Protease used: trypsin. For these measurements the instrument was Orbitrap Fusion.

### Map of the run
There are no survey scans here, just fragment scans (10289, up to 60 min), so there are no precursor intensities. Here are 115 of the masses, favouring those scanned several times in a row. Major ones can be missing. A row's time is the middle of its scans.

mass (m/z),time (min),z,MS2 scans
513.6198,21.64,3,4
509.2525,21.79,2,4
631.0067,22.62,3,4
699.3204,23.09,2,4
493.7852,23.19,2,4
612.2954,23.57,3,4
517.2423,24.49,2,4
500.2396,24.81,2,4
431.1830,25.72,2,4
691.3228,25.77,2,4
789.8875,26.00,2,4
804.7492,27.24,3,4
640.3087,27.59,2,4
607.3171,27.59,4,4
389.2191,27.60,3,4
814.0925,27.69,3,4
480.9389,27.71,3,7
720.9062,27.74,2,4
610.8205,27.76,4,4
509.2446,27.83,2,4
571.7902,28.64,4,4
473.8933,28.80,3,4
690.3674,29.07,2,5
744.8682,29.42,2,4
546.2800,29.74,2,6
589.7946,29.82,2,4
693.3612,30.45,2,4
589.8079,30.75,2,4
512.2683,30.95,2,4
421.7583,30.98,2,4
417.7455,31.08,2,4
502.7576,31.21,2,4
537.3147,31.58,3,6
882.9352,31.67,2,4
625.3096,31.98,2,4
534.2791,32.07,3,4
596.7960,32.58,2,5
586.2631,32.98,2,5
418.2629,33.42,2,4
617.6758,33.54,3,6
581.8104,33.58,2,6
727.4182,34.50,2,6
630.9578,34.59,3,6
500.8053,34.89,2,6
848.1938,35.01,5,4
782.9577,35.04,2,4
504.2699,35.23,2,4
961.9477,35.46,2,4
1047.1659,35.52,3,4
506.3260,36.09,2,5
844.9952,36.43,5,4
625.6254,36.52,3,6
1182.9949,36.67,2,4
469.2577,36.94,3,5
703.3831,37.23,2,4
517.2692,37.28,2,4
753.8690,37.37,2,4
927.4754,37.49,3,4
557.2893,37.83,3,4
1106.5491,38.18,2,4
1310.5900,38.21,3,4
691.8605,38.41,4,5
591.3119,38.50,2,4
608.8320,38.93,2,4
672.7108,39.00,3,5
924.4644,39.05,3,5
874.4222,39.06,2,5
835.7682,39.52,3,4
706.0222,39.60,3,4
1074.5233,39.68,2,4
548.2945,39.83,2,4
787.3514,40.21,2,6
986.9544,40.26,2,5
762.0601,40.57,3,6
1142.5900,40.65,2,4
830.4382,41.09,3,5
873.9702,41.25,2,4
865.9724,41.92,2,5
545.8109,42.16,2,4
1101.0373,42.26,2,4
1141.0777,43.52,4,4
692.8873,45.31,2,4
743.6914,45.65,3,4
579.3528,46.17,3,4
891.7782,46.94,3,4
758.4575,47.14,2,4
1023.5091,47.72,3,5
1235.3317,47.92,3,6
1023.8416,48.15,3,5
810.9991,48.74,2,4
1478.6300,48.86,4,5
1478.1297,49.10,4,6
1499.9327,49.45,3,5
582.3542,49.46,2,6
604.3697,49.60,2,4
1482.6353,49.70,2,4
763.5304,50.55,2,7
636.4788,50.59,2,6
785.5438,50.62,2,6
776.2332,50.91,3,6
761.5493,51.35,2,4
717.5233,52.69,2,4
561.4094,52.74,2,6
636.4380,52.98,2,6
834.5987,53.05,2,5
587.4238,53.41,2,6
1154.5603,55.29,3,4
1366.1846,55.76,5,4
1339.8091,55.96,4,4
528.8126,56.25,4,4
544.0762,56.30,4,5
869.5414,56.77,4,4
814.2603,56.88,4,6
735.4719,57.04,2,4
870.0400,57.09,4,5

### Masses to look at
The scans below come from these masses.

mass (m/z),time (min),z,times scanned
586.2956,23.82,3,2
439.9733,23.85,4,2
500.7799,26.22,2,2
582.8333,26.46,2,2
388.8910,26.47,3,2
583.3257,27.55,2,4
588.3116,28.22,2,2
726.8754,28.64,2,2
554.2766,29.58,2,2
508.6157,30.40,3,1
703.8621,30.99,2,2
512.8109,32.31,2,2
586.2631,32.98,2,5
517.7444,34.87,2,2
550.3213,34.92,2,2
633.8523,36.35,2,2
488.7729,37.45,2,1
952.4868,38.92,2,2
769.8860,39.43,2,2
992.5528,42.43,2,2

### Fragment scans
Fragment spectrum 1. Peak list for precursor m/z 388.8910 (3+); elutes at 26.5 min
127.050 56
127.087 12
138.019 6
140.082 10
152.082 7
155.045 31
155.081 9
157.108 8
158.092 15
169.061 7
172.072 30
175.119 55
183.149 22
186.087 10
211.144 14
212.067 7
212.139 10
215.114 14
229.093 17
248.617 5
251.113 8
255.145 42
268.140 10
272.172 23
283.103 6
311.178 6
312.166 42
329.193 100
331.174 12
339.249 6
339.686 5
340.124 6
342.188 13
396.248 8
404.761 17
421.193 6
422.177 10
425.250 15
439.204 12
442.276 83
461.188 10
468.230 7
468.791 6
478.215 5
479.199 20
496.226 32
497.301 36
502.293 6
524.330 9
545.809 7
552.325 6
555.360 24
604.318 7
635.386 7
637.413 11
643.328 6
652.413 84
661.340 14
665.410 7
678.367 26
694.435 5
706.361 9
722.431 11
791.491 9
Matches:
1. GNGQRPLLGPR	0.99
What each peak is: 127.087 (internal GP-CO); 155.045 (b2-NH3); 155.081 (internal GP); 157.108 (y1-H2O); 158.092 (y1-NH3); 172.072 (b2); 175.119 (y1); 183.149 (internal PL-CO); 186.087 (internal GQ); 211.144 (internal PL); 212.067 (b3-NH3); 229.093 (b3); 248.617 (b5-NH3++); 255.145 (y2-NH3); 272.172 (y2); 312.166 (y3-NH3); 329.193 (y3); 340.124 (b4-NH3); 342.188 (internal GQR); 396.248 (y7-NH3++); 404.761 (y7++); 425.250 (y4-NH3); 442.276 (y4); 468.791 (y8++); 496.226 (b5-NH3); 497.301 (y9++); 545.809 (y10-NH3++); 555.360 (y5); 635.386 (y6-NH3); 652.413 (y6); 706.361 (b7-NH3); 791.491 (y7-NH3)

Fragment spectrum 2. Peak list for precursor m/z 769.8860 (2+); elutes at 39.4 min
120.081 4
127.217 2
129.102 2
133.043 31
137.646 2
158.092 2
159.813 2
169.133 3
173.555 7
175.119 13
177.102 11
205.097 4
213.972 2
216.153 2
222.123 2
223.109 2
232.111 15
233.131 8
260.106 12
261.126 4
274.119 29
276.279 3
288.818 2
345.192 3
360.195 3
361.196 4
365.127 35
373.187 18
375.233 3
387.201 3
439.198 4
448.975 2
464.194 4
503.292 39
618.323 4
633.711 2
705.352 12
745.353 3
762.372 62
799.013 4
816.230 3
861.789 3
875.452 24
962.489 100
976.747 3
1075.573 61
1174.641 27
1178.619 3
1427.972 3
Matches:
1. GFC(cam)VISLGSDQSIR	0.99
What each peak is: 120.081 (imm. F); 133.043 (imm. C(cam)); 158.092 (y1-NH3); 175.119 (y1); 177.102 (a2); 205.097 (b2); 232.111 (internal C(cam)V-CO); 260.106 (internal C(cam)V); 365.127 (b3); 373.187 (internal C(cam)VI); 375.233 (y3); 464.194 (b4); 503.292 (y4); 618.323 (y5); 705.352 (y6); 745.353 (y7-NH3); 762.372 (y7); 875.452 (y8); 962.489 (y9); 1075.573 (y10); 1174.641 (y11)

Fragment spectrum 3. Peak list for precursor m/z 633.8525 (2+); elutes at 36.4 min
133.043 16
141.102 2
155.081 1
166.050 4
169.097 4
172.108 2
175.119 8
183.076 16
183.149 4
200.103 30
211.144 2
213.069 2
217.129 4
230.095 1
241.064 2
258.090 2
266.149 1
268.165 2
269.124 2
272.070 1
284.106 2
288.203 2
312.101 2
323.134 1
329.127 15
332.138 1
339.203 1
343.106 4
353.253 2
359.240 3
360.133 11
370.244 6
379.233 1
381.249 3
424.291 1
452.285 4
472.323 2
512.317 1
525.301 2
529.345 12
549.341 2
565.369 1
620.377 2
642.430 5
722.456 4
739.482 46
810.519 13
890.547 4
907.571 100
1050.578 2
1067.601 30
Matches:
1. AQC(cam)PAPIGLALR	0.99
What each peak is: 133.043 (imm. C(cam)); 141.102 (internal PA-CO); 169.097 (internal PA); 172.108 (a2); 175.119 (y1); 183.076 (b2-NH3); 183.149 (internal PI-CO); 200.103 (b2); 211.144 (internal PI); 230.095 (internal C(cam)P-CO); 258.090 (internal C(cam)P); 266.149 (internal PAP); 268.165 (internal PIG); 288.203 (y2); 329.127 (internal C(cam)PA); 332.138 (a3); 339.203 (internal APIG); 343.106 (b3-NH3); 359.240 (y3); 360.133 (b3); 370.244 (y7++); 379.233 (internal PAPI); 381.249 (internal PIGL); 452.285 (internal PIGLA); 472.323 (y4); 512.317 (y5-NH3); 529.345 (y5); 549.341 (internal PAPIGL); 565.369 (internal PIGLAL); 642.430 (y6); 722.456 (y7-NH3); 739.482 (y7); 810.519 (y8); 890.547 (y9-NH3); 907.571 (y9); 1050.578 (y10-NH3); 1067.601 (y10)

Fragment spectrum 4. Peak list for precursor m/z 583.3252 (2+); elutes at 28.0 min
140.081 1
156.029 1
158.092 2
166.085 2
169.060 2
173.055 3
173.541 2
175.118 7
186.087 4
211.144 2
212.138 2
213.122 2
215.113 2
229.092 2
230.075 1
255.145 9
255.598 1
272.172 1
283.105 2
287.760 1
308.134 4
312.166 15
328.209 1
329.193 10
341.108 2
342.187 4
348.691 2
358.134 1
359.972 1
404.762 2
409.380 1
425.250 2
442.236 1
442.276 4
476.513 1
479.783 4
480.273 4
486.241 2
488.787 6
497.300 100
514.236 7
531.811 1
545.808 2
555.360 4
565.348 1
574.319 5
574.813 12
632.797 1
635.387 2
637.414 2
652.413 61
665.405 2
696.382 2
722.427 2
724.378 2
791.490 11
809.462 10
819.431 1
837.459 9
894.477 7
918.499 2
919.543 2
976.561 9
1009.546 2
Against scan 1, the neutral mass is about 0.98 Da heavier. Shared peaks include scan 1's y1, y2, y3, y4, y5, y6, y7++ and y9++. Moved by the same mass: scan 1's b2 to 173.055, b3 to 230.075.
Matches:
1. GN(deam)GQRPLLGPR	0.98
What each peak is: 156.029 (b2-NH3); 158.092 (y1-NH3); 173.055 (b2); 175.118 (y1); 186.087 (internal GQ); 211.144 (internal PL); 230.075 (b3); 255.145 (y2-NH3); 272.172 (y2); 312.166 (y3-NH3); 329.193 (y3); 341.108 (b4-NH3); 342.187 (internal GQR); 358.134 (b4); 404.762 (y7++); 425.250 (y4-NH3); 442.276 (y4); 486.241 (a5); 488.787 (y9-NH3++); 497.300 (y9++); 514.236 (b5); 555.360 (y5); 574.319 (precursor-H2O++); 574.813 (precursor-NH3++); 635.387 (y6-NH3); 652.413 (y6); 696.382 (a7); 724.378 (b7); 791.490 (y7-NH3); 809.462 (a8); 837.459 (b8); 894.477 (b9); 919.543 (y8-NH3); 976.561 (y9-NH3)

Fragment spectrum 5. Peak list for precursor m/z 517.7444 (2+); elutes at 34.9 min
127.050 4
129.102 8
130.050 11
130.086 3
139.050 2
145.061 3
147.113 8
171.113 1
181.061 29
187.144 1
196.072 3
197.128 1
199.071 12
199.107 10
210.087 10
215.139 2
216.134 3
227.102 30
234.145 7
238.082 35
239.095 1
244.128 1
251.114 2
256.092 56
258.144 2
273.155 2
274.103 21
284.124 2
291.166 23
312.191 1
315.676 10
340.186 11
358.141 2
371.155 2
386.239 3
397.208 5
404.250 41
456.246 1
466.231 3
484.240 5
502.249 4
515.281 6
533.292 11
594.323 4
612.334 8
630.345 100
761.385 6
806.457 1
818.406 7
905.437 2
Matches:
1. (ac)-SSGMPELGSK	0.99
What each peak is: 127.050 (internal SG-H2O); 129.102 (y1-H2O); 130.050 (b1); 130.086 (y1-NH3); 145.061 (internal SG); 147.113 (y1); 171.113 (internal LG); 199.071 (b2-H2O); 199.107 (internal PE-CO); 216.134 (y2-H2O); 227.102 (internal PE); 234.145 (y2); 256.092 (b3-H2O); 258.144 (y5-H2O++); 273.155 (y3-H2O); 274.103 (b3); 291.166 (y3); 315.676 (y6++); 340.186 (internal PEL); 358.141 (internal MPE); 386.239 (y4-H2O); 397.208 (internal PELG); 404.250 (y4); 484.240 (internal PELGS); 515.281 (y5-H2O); 533.292 (y5); 612.334 (y6-H2O); 630.345 (y6); 761.385 (y7); 818.406 (y8); 905.437 (y9)

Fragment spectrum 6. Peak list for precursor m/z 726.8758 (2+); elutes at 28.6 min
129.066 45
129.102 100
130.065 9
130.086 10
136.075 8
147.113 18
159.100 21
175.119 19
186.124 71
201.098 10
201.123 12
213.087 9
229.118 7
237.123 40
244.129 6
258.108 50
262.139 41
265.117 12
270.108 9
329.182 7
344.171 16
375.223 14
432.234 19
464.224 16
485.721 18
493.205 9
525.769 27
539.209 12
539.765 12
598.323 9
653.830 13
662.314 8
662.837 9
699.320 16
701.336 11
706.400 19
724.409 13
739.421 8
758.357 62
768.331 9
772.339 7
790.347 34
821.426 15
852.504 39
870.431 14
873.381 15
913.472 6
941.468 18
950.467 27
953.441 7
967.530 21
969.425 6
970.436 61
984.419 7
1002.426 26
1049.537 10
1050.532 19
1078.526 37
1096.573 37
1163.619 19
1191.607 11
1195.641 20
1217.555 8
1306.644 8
Matches:
1. GAEVEDLRAHIDK	0.99
What each peak is: 129.066 (b2); 129.102 (y1-H2O); 130.086 (y1-NH3); 147.113 (y1); 244.129 (y2-H2O); 258.108 (b3); 262.139 (y2); 375.223 (y3); 539.765 (b10++); 598.323 (y10++); 739.421 (y6); 852.504 (y7); 870.431 (b8); 913.472 (a9); 941.468 (b9); 967.530 (y8); 1050.532 (a10); 1078.526 (b10); 1096.573 (y9); 1163.619 (a11); 1191.607 (b11); 1195.641 (y10); 1306.644 (b12)

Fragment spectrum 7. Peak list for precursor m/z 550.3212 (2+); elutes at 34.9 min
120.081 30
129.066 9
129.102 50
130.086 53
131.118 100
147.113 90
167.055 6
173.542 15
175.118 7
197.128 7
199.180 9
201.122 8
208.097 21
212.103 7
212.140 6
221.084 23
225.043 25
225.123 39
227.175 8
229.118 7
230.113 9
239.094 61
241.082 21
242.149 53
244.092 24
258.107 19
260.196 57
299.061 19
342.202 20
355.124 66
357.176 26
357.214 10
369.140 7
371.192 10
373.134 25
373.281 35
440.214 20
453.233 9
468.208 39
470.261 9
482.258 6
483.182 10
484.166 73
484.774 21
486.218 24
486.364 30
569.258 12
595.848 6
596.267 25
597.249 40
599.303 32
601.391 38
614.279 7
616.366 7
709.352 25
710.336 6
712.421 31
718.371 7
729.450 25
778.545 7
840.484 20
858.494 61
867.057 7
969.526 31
Matches:
1. LQEQDLLIK	0.99
What each peak is: 129.102 (y1-H2O); 130.086 (y1-NH3); 147.113 (y1); 199.180 (internal LL-CO); 201.122 (internal DL-CO); 225.123 (b2-NH3); 227.175 (internal LL); 229.118 (internal DL); 230.113 (internal QE-CO); 242.149 (b2); 244.092 (internal QD); 258.107 (internal QE); 260.196 (y2); 342.202 (internal DLL); 355.124 (internal EQD-H2O); 357.176 (internal QDL); 371.192 (b3); 373.134 (internal EQD); 373.281 (y3); 470.261 (internal QDLL); 484.774 (y8-H2O++); 486.218 (internal EQDL); 486.364 (y4); 596.267 (b5-H2O); 597.249 (b5-NH3); 601.391 (y5); 614.279 (b5); 709.352 (b6-H2O); 710.336 (b6-NH3); 712.421 (y6-NH3); 729.450 (y6); 840.484 (y7-H2O); 858.494 (y7); 969.526 (y8-NH3)

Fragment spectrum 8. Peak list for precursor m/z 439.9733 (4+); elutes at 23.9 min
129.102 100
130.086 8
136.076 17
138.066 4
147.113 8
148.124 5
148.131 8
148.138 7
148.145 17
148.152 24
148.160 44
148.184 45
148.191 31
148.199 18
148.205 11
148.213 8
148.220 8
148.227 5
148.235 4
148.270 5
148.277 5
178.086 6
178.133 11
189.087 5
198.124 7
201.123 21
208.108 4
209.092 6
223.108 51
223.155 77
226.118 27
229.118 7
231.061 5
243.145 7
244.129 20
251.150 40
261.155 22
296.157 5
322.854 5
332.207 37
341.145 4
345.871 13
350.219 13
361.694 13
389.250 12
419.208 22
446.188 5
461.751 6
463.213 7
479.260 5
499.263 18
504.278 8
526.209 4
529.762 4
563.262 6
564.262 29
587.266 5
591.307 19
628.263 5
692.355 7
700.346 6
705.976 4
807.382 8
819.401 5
Matches:
1. HIVEKDDLDTSDKNK	0.99
What each peak is: 129.102 (y1-H2O); 130.086 (y1-NH3); 147.113 (y1); 223.155 (a2); 243.145 (y2-H2O); 244.129 (y2-NH3); 251.150 (b2); 261.155 (y2); 296.157 (y5++); 332.207 (b3-H2O); 350.219 (b3); 361.694 (b6++); 389.250 (y3); 419.208 (b7++); 479.260 (b4); 504.278 (y4); 591.307 (y5); 692.355 (y6); 807.382 (y7); 819.401 (b7-H2O)

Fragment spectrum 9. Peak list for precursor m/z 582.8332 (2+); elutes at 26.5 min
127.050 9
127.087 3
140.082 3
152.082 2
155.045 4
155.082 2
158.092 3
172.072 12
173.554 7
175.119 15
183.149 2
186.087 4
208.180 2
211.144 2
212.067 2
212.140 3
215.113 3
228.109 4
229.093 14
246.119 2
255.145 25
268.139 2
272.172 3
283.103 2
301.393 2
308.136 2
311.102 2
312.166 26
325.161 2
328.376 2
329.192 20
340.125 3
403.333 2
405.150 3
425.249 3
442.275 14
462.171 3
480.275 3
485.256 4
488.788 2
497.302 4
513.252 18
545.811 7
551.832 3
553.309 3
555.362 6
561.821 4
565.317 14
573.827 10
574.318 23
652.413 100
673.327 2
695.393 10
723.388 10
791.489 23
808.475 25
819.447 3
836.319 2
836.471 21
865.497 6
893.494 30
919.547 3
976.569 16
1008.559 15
Same neutral mass as scan 1, at another charge and at about the same time. The peaks in common include that scan's b3, y1, y2, y3, y4, y5, y6 and y9++.
Matches:
1. GNGQRPLLGPR	0.99
What each peak is: 127.087 (internal GP-CO); 155.045 (b2-NH3); 155.082 (internal GP); 158.092 (y1-NH3); 172.072 (b2); 175.119 (y1); 183.149 (internal PL-CO); 186.087 (internal GQ); 211.144 (internal PL); 212.067 (b3-NH3); 229.093 (b3); 255.145 (y2-NH3); 272.172 (y2); 312.166 (y3-NH3); 329.192 (y3); 340.125 (b4-NH3); 425.249 (y4-NH3); 442.275 (y4); 485.256 (a5); 488.788 (y9-NH3++); 497.302 (y9++); 513.252 (b5); 545.811 (y10-NH3++); 555.362 (y5); 573.827 (precursor-H2O++); 574.318 (precursor-NH3++); 652.413 (y6); 695.393 (a7); 723.388 (b7); 791.489 (y7-NH3); 808.475 (a8); 819.447 (b8-NH3); 836.471 (b8); 865.497 (a9); 893.494 (b9); 919.547 (y8-NH3); 976.569 (y9-NH3)

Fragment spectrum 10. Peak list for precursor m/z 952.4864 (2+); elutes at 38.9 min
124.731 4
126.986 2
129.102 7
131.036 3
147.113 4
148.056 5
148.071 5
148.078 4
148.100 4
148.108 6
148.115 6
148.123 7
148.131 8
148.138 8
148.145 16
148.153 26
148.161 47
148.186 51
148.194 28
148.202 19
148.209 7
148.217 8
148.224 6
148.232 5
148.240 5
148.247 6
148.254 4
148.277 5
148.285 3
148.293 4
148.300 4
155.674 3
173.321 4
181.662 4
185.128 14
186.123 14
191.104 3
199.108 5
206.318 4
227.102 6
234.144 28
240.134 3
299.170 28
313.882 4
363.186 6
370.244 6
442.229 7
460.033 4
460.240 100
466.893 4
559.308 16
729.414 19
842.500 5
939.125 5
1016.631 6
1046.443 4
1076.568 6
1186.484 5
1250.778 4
Matches:
1. LANVEEQDYIGLVPESK	0.99
What each peak is: 129.102 (y1-H2O); 147.113 (y1); 185.128 (b2); 234.144 (y2); 299.170 (b3); 363.186 (y3); 442.229 (y4-H2O); 460.240 (y4); 559.308 (y5); 729.414 (y7); 842.500 (y8)

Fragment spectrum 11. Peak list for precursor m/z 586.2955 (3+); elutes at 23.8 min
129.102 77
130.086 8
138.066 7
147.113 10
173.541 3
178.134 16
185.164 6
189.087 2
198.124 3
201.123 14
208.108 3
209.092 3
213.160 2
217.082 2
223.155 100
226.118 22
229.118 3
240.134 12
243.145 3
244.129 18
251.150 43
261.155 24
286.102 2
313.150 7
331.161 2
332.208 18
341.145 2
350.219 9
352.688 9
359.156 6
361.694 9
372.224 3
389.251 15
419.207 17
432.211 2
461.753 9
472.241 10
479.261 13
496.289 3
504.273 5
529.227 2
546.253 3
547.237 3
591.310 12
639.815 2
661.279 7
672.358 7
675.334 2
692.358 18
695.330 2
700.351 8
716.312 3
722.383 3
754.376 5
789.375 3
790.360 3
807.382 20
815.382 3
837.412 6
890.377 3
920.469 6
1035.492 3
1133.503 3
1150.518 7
Same neutral mass as scan 8, at another charge and at about the same time. Shared peaks include that scan's b7++, y1, y2, y3, y4, y5, y6 and y7.
Matches:
1. HIVEKDDLDTSDKNK	0.99
What each peak is: 129.102 (y1-H2O); 130.086 (y1-NH3); 147.113 (y1); 185.164 (internal IV-CO); 189.087 (internal TS); 201.123 (internal VE-CO); 213.160 (internal IV); 217.082 (internal DT); 223.155 (a2); 229.118 (internal VE); 240.134 (b4++); 243.145 (y2-H2O); 244.129 (y2-NH3); 251.150 (b2); 261.155 (y2); 313.150 (internal SDK-H2O); 331.161 (internal SDK); 332.208 (b3-H2O); 350.219 (b3); 352.688 (b6-H2O++); 359.156 (internal KDD); 361.694 (b6++); 372.224 (y3-NH3); 389.251 (y3); 419.207 (b7++); 432.211 (internal TSDK); 472.241 (internal VEKD); 479.261 (b4); 504.273 (y4); 591.310 (y5); 639.815 (y11++); 675.334 (y6-NH3); 692.358 (y6); 695.330 (y12-H2O++); 722.383 (b6); 789.375 (y7-H2O); 790.360 (y7-NH3); 807.382 (y7); 837.412 (b7); 920.469 (y8); 1035.492 (y9); 1133.503 (y10-NH3); 1150.518 (y10)

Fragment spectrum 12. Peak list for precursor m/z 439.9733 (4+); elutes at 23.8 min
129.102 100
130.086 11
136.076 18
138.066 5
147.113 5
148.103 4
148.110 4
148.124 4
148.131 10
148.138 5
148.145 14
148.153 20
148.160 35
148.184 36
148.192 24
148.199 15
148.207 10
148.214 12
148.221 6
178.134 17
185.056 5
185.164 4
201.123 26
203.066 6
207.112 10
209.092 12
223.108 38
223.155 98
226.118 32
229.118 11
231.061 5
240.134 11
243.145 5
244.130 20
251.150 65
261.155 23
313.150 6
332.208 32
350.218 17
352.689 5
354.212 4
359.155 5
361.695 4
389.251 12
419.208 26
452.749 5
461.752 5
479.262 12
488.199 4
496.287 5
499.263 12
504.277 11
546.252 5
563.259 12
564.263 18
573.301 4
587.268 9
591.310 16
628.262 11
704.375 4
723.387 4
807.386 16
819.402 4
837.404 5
Same precursor as scan 8 and at about the same time. The peaks in common include scan 8's b6++, b7++, y1, y2, y3, y4, y5 and y7.
Matches:
1. HIVEKDDLDTSDKNK	0.99
What each peak is: 129.102 (y1-H2O); 130.086 (y1-NH3); 147.113 (y1); 185.056 (internal SD-H2O); 201.123 (internal VE-CO); 203.066 (internal SD); 223.155 (a2); 229.118 (internal VE); 231.061 (internal DD); 240.134 (b4++); 243.145 (y2-H2O); 244.130 (y2-NH3); 251.150 (b2); 261.155 (y2); 332.208 (b3-H2O); 350.218 (b3); 352.689 (b6-H2O++); 359.155 (internal KDD); 361.695 (b6++); 389.251 (y3); 419.208 (b7++); 479.262 (b4); 488.199 (internal EKDD); 504.277 (y4); 573.301 (y5-H2O); 591.310 (y5); 704.375 (b6-H2O); 807.386 (y7); 819.402 (b7-H2O); 837.404 (b7)

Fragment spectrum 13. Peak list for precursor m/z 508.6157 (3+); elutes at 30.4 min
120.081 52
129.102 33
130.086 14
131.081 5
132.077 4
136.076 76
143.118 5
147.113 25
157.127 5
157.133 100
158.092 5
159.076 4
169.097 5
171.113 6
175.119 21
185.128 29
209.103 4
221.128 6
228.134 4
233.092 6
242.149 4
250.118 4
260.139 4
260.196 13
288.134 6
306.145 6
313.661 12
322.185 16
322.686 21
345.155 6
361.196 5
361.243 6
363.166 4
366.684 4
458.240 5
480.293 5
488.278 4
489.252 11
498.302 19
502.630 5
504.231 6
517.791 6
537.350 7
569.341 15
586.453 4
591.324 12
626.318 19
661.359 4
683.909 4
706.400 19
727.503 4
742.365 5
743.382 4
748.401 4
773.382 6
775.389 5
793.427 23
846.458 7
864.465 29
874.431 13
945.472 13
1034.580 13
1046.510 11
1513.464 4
Matches:
1. ALGTFGLASHAHTIK	0.99
What each peak is: 120.081 (imm. F); 129.102 (y1-H2O); 130.086 (y1-NH3); 131.081 (internal GT-CO); 143.118 (internal LG-CO); 147.113 (y1); 157.133 (a2); 159.076 (internal GT); 171.113 (internal LG); 185.128 (b2); 209.103 (internal HA); 242.149 (b3); 260.196 (y2); 288.134 (internal GTF-H2O); 306.145 (internal GTF); 361.243 (y3); 363.166 (internal GTFG); 480.293 (y4-H2O); 498.302 (y4); 517.791 (y10++); 569.341 (y5); 591.324 (y11++); 661.359 (y13-H2O++); 706.400 (y6); 793.427 (y7); 846.458 (y8-H2O); 864.465 (y8); 1034.580 (y10)

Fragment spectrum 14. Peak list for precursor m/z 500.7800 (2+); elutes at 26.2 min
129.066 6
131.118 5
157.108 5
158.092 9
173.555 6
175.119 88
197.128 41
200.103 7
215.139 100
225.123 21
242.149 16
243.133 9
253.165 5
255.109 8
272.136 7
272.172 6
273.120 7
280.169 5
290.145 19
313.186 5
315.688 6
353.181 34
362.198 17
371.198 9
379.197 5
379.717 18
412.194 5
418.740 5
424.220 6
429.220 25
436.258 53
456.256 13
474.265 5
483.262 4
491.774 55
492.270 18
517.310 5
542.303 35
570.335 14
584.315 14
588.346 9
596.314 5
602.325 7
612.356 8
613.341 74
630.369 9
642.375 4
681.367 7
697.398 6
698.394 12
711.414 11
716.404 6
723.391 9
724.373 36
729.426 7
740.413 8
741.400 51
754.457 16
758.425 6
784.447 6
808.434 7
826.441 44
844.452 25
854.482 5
Matches:
1. ELQALRDR	0.99
What each peak is: 157.108 (y1-H2O); 158.092 (y1-NH3); 175.119 (y1); 200.103 (internal QA); 215.139 (a2); 225.123 (b2-H2O); 242.149 (internal LQ); 243.133 (b2); 272.136 (y2-H2O); 273.120 (y2-NH3); 280.169 (y4++); 290.145 (y2); 313.186 (internal LQA); 315.688 (y5++); 353.181 (b3-H2O); 379.717 (y6++); 424.220 (b4-H2O); 429.220 (y3-NH3); 436.258 (y7++); 456.256 (internal ALRD); 491.774 (precursor-H2O++); 492.270 (precursor-NH3++); 542.303 (y4-NH3); 612.356 (y5-H2O); 613.341 (y5-NH3); 630.369 (y5); 711.414 (b6); 740.413 (y6-H2O); 741.400 (y6-NH3); 758.425 (y6); 808.434 (b7-H2O); 826.441 (b7); 854.482 (y7-NH3)

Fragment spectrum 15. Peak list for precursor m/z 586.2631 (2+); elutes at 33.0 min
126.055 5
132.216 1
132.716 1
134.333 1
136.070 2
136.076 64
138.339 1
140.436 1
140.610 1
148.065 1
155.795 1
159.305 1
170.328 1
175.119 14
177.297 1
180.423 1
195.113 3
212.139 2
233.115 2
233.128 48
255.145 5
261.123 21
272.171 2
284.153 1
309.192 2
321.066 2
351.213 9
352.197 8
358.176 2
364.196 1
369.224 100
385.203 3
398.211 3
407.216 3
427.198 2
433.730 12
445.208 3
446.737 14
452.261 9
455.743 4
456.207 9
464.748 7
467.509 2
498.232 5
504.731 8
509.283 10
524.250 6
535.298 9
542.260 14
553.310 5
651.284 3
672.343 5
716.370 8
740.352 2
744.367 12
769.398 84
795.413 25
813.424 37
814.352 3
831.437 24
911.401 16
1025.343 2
Matches:
1. YPPYTT(ph)PPR	0.90
2. YPPYT(ph)TPPR	0.05
The site of the modification is ambiguous.
What each peak is (top candidate): 136.076 (imm. Y); 175.119 (y1); 195.113 (internal PP); 233.128 (a2); 255.145 (y2-NH3); 261.123 (b2); 272.171 (y2); 351.213 (y3-H2O); 352.197 (y3-NH3); 358.176 (b3); 369.224 (y3); 407.216 (y7-H3PO4++); 452.261 (y4-H3PO4); 455.743 (y8-H3PO4++); 456.207 (y7++); 504.731 (y8++); 553.310 (y5-H3PO4); 651.284 (y5); 716.370 (y6-H3PO4); 813.424 (y7-H3PO4); 814.352 (y6); 911.401 (y7)

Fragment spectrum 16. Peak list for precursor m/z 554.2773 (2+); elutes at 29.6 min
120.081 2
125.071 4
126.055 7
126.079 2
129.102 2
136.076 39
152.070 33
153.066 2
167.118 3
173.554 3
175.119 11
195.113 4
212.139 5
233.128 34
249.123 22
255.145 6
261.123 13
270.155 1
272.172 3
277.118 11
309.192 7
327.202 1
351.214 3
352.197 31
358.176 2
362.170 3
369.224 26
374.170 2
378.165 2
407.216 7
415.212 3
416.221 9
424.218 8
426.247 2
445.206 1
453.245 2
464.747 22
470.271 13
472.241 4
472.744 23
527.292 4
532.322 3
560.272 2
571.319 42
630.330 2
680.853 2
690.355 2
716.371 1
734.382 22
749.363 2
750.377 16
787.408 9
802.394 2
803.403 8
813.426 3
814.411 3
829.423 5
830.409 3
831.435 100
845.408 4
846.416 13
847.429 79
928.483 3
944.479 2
Matches:
1. YP(ox)PYTTPPR	0.45
2. YPP(ox)YTTPPR	0.25
The site of the modification is ambiguous.
What each peak is (top candidate): 136.076 (imm. Y); 167.118 (internal PP-CO); 175.119 (y1); 195.113 (internal PP); 233.128 (internal PY-CO); 249.123 (a2); 255.145 (y2-NH3); 261.123 (internal PY); 272.172 (y2); 277.118 (b2); 351.214 (y3-H2O); 352.197 (y3-NH3); 362.170 (internal PYT); 369.224 (y3); 374.170 (b3); 407.216 (y7-H2O++); 416.221 (y7++); 453.245 (y4-NH3); 470.271 (y4); 472.744 (y8++); 560.272 (internal PYTTP); 571.319 (y5); 716.371 (y6-H2O); 734.382 (y6); 813.426 (y7-H2O); 814.411 (y7-NH3); 831.435 (y7); 944.479 (y8)

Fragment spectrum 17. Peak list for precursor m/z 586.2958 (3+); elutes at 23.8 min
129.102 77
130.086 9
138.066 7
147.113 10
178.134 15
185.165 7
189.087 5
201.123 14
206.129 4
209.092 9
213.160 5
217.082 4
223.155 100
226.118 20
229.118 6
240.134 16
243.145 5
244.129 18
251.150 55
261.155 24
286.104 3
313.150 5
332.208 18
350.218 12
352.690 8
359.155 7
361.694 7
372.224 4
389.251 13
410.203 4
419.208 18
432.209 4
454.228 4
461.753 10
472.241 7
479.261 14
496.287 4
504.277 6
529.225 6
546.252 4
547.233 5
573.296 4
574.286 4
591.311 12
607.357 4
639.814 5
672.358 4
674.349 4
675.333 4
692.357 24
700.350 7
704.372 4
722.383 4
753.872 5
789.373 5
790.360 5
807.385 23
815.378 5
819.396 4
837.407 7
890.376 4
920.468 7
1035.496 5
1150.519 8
Same precursor as scan 11 and at about the same time. The peaks in common include scan 11's y4, y5, y6, y7, y8, y9, y10 and y11++.
Matches:
1. HIVEKDDLDTSDKNK	0.99
What each peak is: 129.102 (y1-H2O); 130.086 (y1-NH3); 147.113 (y1); 185.165 (internal IV-CO); 189.087 (internal TS); 201.123 (internal VE-CO); 213.160 (internal IV); 217.082 (internal DT); 223.155 (a2); 229.118 (internal VE); 240.134 (b4++); 243.145 (y2-H2O); 244.129 (y2-NH3); 251.150 (b2); 261.155 (y2); 332.208 (b3-H2O); 350.218 (b3); 352.690 (b6-H2O++); 359.155 (internal KDD); 361.694 (b6++); 372.224 (y3-NH3); 389.251 (y3); 410.203 (b7-H2O++); 419.208 (b7++); 432.209 (internal TSDK); 472.241 (internal VEKD); 479.261 (b4); 504.277 (y4); 573.296 (y5-H2O); 574.286 (y5-NH3); 591.311 (y5); 607.357 (b5); 639.814 (y11++); 674.349 (y6-H2O); 675.333 (y6-NH3); 692.357 (y6); 704.372 (b6-H2O); 722.383 (b6); 753.872 (y13++); 789.373 (y7-H2O); 790.360 (y7-NH3); 807.385 (y7); 819.396 (b7-H2O); 837.407 (b7); 920.468 (y8); 1035.496 (y9); 1150.519 (y10)

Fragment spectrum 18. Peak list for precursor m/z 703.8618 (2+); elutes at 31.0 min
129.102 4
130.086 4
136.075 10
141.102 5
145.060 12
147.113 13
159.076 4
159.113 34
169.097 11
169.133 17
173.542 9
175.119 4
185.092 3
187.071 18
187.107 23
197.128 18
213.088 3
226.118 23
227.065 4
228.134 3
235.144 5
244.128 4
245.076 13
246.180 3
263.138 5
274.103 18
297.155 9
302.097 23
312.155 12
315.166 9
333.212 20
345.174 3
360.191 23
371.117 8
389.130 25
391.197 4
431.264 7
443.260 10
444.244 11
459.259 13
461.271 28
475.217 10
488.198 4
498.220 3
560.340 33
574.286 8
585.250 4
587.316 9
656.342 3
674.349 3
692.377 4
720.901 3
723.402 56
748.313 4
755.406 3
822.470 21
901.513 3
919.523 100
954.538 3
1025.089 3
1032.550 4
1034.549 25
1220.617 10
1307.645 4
Matches:
1. VSGEDPVYVQSVK	0.99
What each peak is: 129.102 (y1-H2O); 130.086 (y1-NH3); 136.075 (imm. Y); 145.060 (internal SG); 147.113 (y1); 159.076 (internal GE-CO); 159.113 (a2); 169.097 (b2-H2O); 169.133 (internal PV-CO); 185.092 (internal DP-CO); 187.071 (internal GE); 187.107 (b2); 197.128 (internal PV); 213.088 (internal DP); 226.118 (b3-H2O); 227.065 (internal ED-H2O); 228.134 (internal VQ); 235.144 (internal VY-CO); 244.128 (b3); 245.076 (internal ED); 246.180 (y2); 263.138 (internal VY); 274.103 (internal SGE); 297.155 (internal VQS-H2O); 302.097 (internal GED); 312.155 (internal DPV); 315.166 (internal VQS); 333.212 (y3); 360.191 (internal PVY); 389.130 (internal SGED); 391.197 (internal YVQ); 443.260 (y4-H2O); 444.244 (y4-NH3); 459.259 (internal PVYV); 461.271 (y4); 475.217 (internal DPVY); 488.198 (b5); 560.340 (y5); 585.250 (b6); 587.316 (internal PVYVQ); 674.349 (internal PVYVQS); 723.402 (y6); 822.470 (y7); 901.513 (y8-H2O); 919.523 (y8); 1034.549 (y9); 1220.617 (y11); 1307.645 (y12)

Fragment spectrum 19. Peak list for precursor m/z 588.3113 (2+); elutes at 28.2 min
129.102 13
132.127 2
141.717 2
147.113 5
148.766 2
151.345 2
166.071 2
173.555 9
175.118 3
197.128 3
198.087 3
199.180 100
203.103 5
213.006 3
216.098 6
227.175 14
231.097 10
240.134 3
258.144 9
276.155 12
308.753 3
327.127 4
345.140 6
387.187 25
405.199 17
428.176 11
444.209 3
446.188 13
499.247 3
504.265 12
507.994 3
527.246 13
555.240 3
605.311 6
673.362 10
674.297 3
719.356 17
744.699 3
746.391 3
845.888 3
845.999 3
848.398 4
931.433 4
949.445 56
Matches:
1. LITENTVEEK	0.99
What each peak is: 129.102 (y1-H2O); 147.113 (y1); 198.087 (internal NT-H2O); 199.180 (a2); 203.103 (internal TE-CO); 216.098 (internal NT); 227.175 (b2); 231.097 (internal TE); 258.144 (y2-H2O); 276.155 (y2); 327.127 (internal TEN-H2O); 345.140 (internal TEN); 387.187 (y3-H2O); 405.199 (y3); 444.209 (internal ENTV); 446.188 (internal TENT); 504.265 (y4); 605.311 (y5); 719.356 (y6); 848.398 (y7); 931.433 (y8-H2O); 949.445 (y8)

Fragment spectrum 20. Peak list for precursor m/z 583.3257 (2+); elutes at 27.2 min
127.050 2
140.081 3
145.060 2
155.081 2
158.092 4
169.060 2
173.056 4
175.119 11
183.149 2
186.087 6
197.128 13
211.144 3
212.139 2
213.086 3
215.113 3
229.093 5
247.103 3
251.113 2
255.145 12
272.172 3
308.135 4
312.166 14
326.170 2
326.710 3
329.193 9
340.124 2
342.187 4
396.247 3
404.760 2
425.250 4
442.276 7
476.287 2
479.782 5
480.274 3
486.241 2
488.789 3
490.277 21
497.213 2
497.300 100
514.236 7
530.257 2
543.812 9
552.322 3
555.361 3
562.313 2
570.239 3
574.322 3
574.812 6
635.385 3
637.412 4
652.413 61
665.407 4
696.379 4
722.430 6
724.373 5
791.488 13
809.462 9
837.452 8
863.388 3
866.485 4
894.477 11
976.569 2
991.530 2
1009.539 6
The same precursor as scan 4. Recurring here: scan 4's y1, y2, y3, y4, y5, y6, y7++ and y9++.
Matches:
1. GN(deam)GQRPLLGPR	0.99
What each peak is: 145.060 (a2); 155.081 (internal GP); 158.092 (y1-NH3); 173.056 (b2); 175.119 (y1); 183.149 (internal PL-CO); 186.087 (internal GQ); 211.144 (internal PL); 255.145 (y2-NH3); 272.172 (y2); 312.166 (y3-NH3); 326.710 (y6++); 329.193 (y3); 340.124 (b4-H2O); 342.187 (internal GQR); 396.247 (y7-NH3++); 404.760 (y7++); 425.250 (y4-NH3); 442.276 (y4); 486.241 (a5); 488.789 (y9-NH3++); 497.213 (b5-NH3); 497.300 (y9++); 514.236 (b5); 555.361 (y5); 574.322 (precursor-H2O++); 574.812 (precursor-NH3++); 635.385 (y6-NH3); 652.413 (y6); 696.379 (a7); 724.373 (b7); 791.488 (y7-NH3); 809.462 (a8); 837.452 (b8); 866.485 (a9); 894.477 (b9); 976.569 (y9-NH3); 991.530 (b10)

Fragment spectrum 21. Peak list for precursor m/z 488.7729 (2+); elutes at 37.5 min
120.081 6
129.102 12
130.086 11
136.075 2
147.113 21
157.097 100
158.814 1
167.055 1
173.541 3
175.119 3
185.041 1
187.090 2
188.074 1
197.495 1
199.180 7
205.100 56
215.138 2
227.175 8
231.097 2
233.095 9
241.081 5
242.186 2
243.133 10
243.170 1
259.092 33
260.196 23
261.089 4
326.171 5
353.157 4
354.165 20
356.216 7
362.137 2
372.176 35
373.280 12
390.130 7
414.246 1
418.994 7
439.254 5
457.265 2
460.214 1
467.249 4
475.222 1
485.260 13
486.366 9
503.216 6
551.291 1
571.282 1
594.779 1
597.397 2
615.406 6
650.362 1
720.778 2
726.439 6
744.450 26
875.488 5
Matches:
1. TMEELLLK	0.99
What each peak is: 129.102 (y1-H2O); 130.086 (y1-NH3); 147.113 (y1); 205.100 (a2); 233.095 (b2); 242.186 (y2-H2O); 243.170 (y2-NH3); 260.196 (y2); 354.165 (internal EEL-H2O); 356.216 (internal ELL); 362.137 (b3); 372.176 (internal EEL); 373.280 (y3); 390.130 (internal MEE); 485.260 (internal EELL); 486.366 (y4); 503.216 (internal MEEL); 597.397 (y5-H2O); 615.406 (y5); 726.439 (y6-H2O); 744.450 (y6); 875.488 (y7)

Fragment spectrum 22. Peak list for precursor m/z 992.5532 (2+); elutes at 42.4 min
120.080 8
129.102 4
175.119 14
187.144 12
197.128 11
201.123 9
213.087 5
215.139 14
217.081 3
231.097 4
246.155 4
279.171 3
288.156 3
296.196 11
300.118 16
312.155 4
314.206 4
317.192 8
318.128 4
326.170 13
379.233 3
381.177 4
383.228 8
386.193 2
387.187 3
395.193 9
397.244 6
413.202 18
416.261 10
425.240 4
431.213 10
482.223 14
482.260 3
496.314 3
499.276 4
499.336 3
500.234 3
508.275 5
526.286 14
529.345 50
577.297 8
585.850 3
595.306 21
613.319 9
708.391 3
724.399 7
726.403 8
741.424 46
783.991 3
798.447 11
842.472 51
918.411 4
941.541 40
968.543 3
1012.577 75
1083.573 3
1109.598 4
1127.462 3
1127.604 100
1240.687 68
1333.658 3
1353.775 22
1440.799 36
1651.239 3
Matches:
1. LTESLSLIDAVTPDIVAAR	0.99
What each peak is: 175.119 (y1); 187.144 (a2); 197.128 (b2-H2O); 201.123 (internal SL); 213.087 (internal PD); 215.139 (b2); 217.081 (internal ES); 231.097 (internal TE); 246.155 (y2); 288.156 (internal SLS); 296.196 (internal LSL-H2O); 300.118 (internal TES-H2O); 314.206 (internal LSL); 317.192 (y3); 318.128 (internal TES); 326.170 (b3-H2O); 387.187 (internal DAVT); 413.202 (b4-H2O); 416.261 (y4); 425.240 (internal PDIV); 431.213 (b4); 526.286 (b5-H2O); 529.345 (y5); 613.319 (b6-H2O); 724.399 (y7-NH3); 726.403 (b7-H2O); 741.424 (y7); 842.472 (y8); 941.541 (y9); 1012.577 (y10); 1109.598 (y11-H2O); 1127.604 (y11); 1240.687 (y12); 1353.775 (y13); 1440.799 (y14)

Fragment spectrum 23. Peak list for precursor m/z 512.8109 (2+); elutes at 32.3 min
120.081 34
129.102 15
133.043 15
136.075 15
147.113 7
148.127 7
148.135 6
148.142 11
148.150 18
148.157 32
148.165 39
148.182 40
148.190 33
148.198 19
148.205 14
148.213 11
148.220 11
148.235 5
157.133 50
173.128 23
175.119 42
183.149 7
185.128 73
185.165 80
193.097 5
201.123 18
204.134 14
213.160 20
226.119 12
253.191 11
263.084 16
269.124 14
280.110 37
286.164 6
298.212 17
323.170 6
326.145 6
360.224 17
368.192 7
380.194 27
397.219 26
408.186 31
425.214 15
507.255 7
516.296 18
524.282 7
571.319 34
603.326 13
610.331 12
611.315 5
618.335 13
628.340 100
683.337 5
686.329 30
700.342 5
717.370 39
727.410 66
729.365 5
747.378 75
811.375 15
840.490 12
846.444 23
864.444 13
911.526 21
Matches:
1. IAIVGPNGVGK	0.99
What each peak is: 129.102 (y1-H2O); 147.113 (y1); 157.133 (a2); 185.128 (b2); 204.134 (y2); 269.124 (internal GPN); 286.164 (y6++); 298.212 (b3); 326.145 (internal GPNG); 360.224 (y4); 368.192 (internal VGPN); 425.214 (internal PNGVG); 571.319 (y6); 611.315 (y7-NH3); 628.340 (y7); 727.410 (y8); 840.490 (y9); 911.526 (y10)

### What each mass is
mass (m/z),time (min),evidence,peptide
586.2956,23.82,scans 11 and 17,HIVEKDDLDTSDKNK
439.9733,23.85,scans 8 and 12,HIVEKDDLDTSDKNK
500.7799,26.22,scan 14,ELQALRDR
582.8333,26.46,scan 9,GNGQRPLLGPR
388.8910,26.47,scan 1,GNGQRPLLGPR
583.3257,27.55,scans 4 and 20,GN(deam)GQRPLLGPR
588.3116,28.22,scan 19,LITENTVEEK
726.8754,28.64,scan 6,GAEVEDLRAHIDK
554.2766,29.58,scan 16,YP(ox)PYTTPPR (only a guess)
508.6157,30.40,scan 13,ALGTFGLASHAHTIK
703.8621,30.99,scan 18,VSGEDPVYVQSVK
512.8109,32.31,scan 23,IAIVGPNGVGK
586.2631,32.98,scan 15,YPPYTT(ph)PPR (site uncertain)
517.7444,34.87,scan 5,(ac)-SSGMPELGSK
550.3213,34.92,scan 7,LQEQDLLIK
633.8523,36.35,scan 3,AQC(cam)PAPIGLALR
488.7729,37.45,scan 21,TMEELLLK
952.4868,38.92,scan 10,LANVEEQDYIGLVPESK
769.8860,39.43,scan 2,GFC(cam)VISLGSDQSIR
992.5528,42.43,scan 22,LTESLSLIDAVTPDIVAAR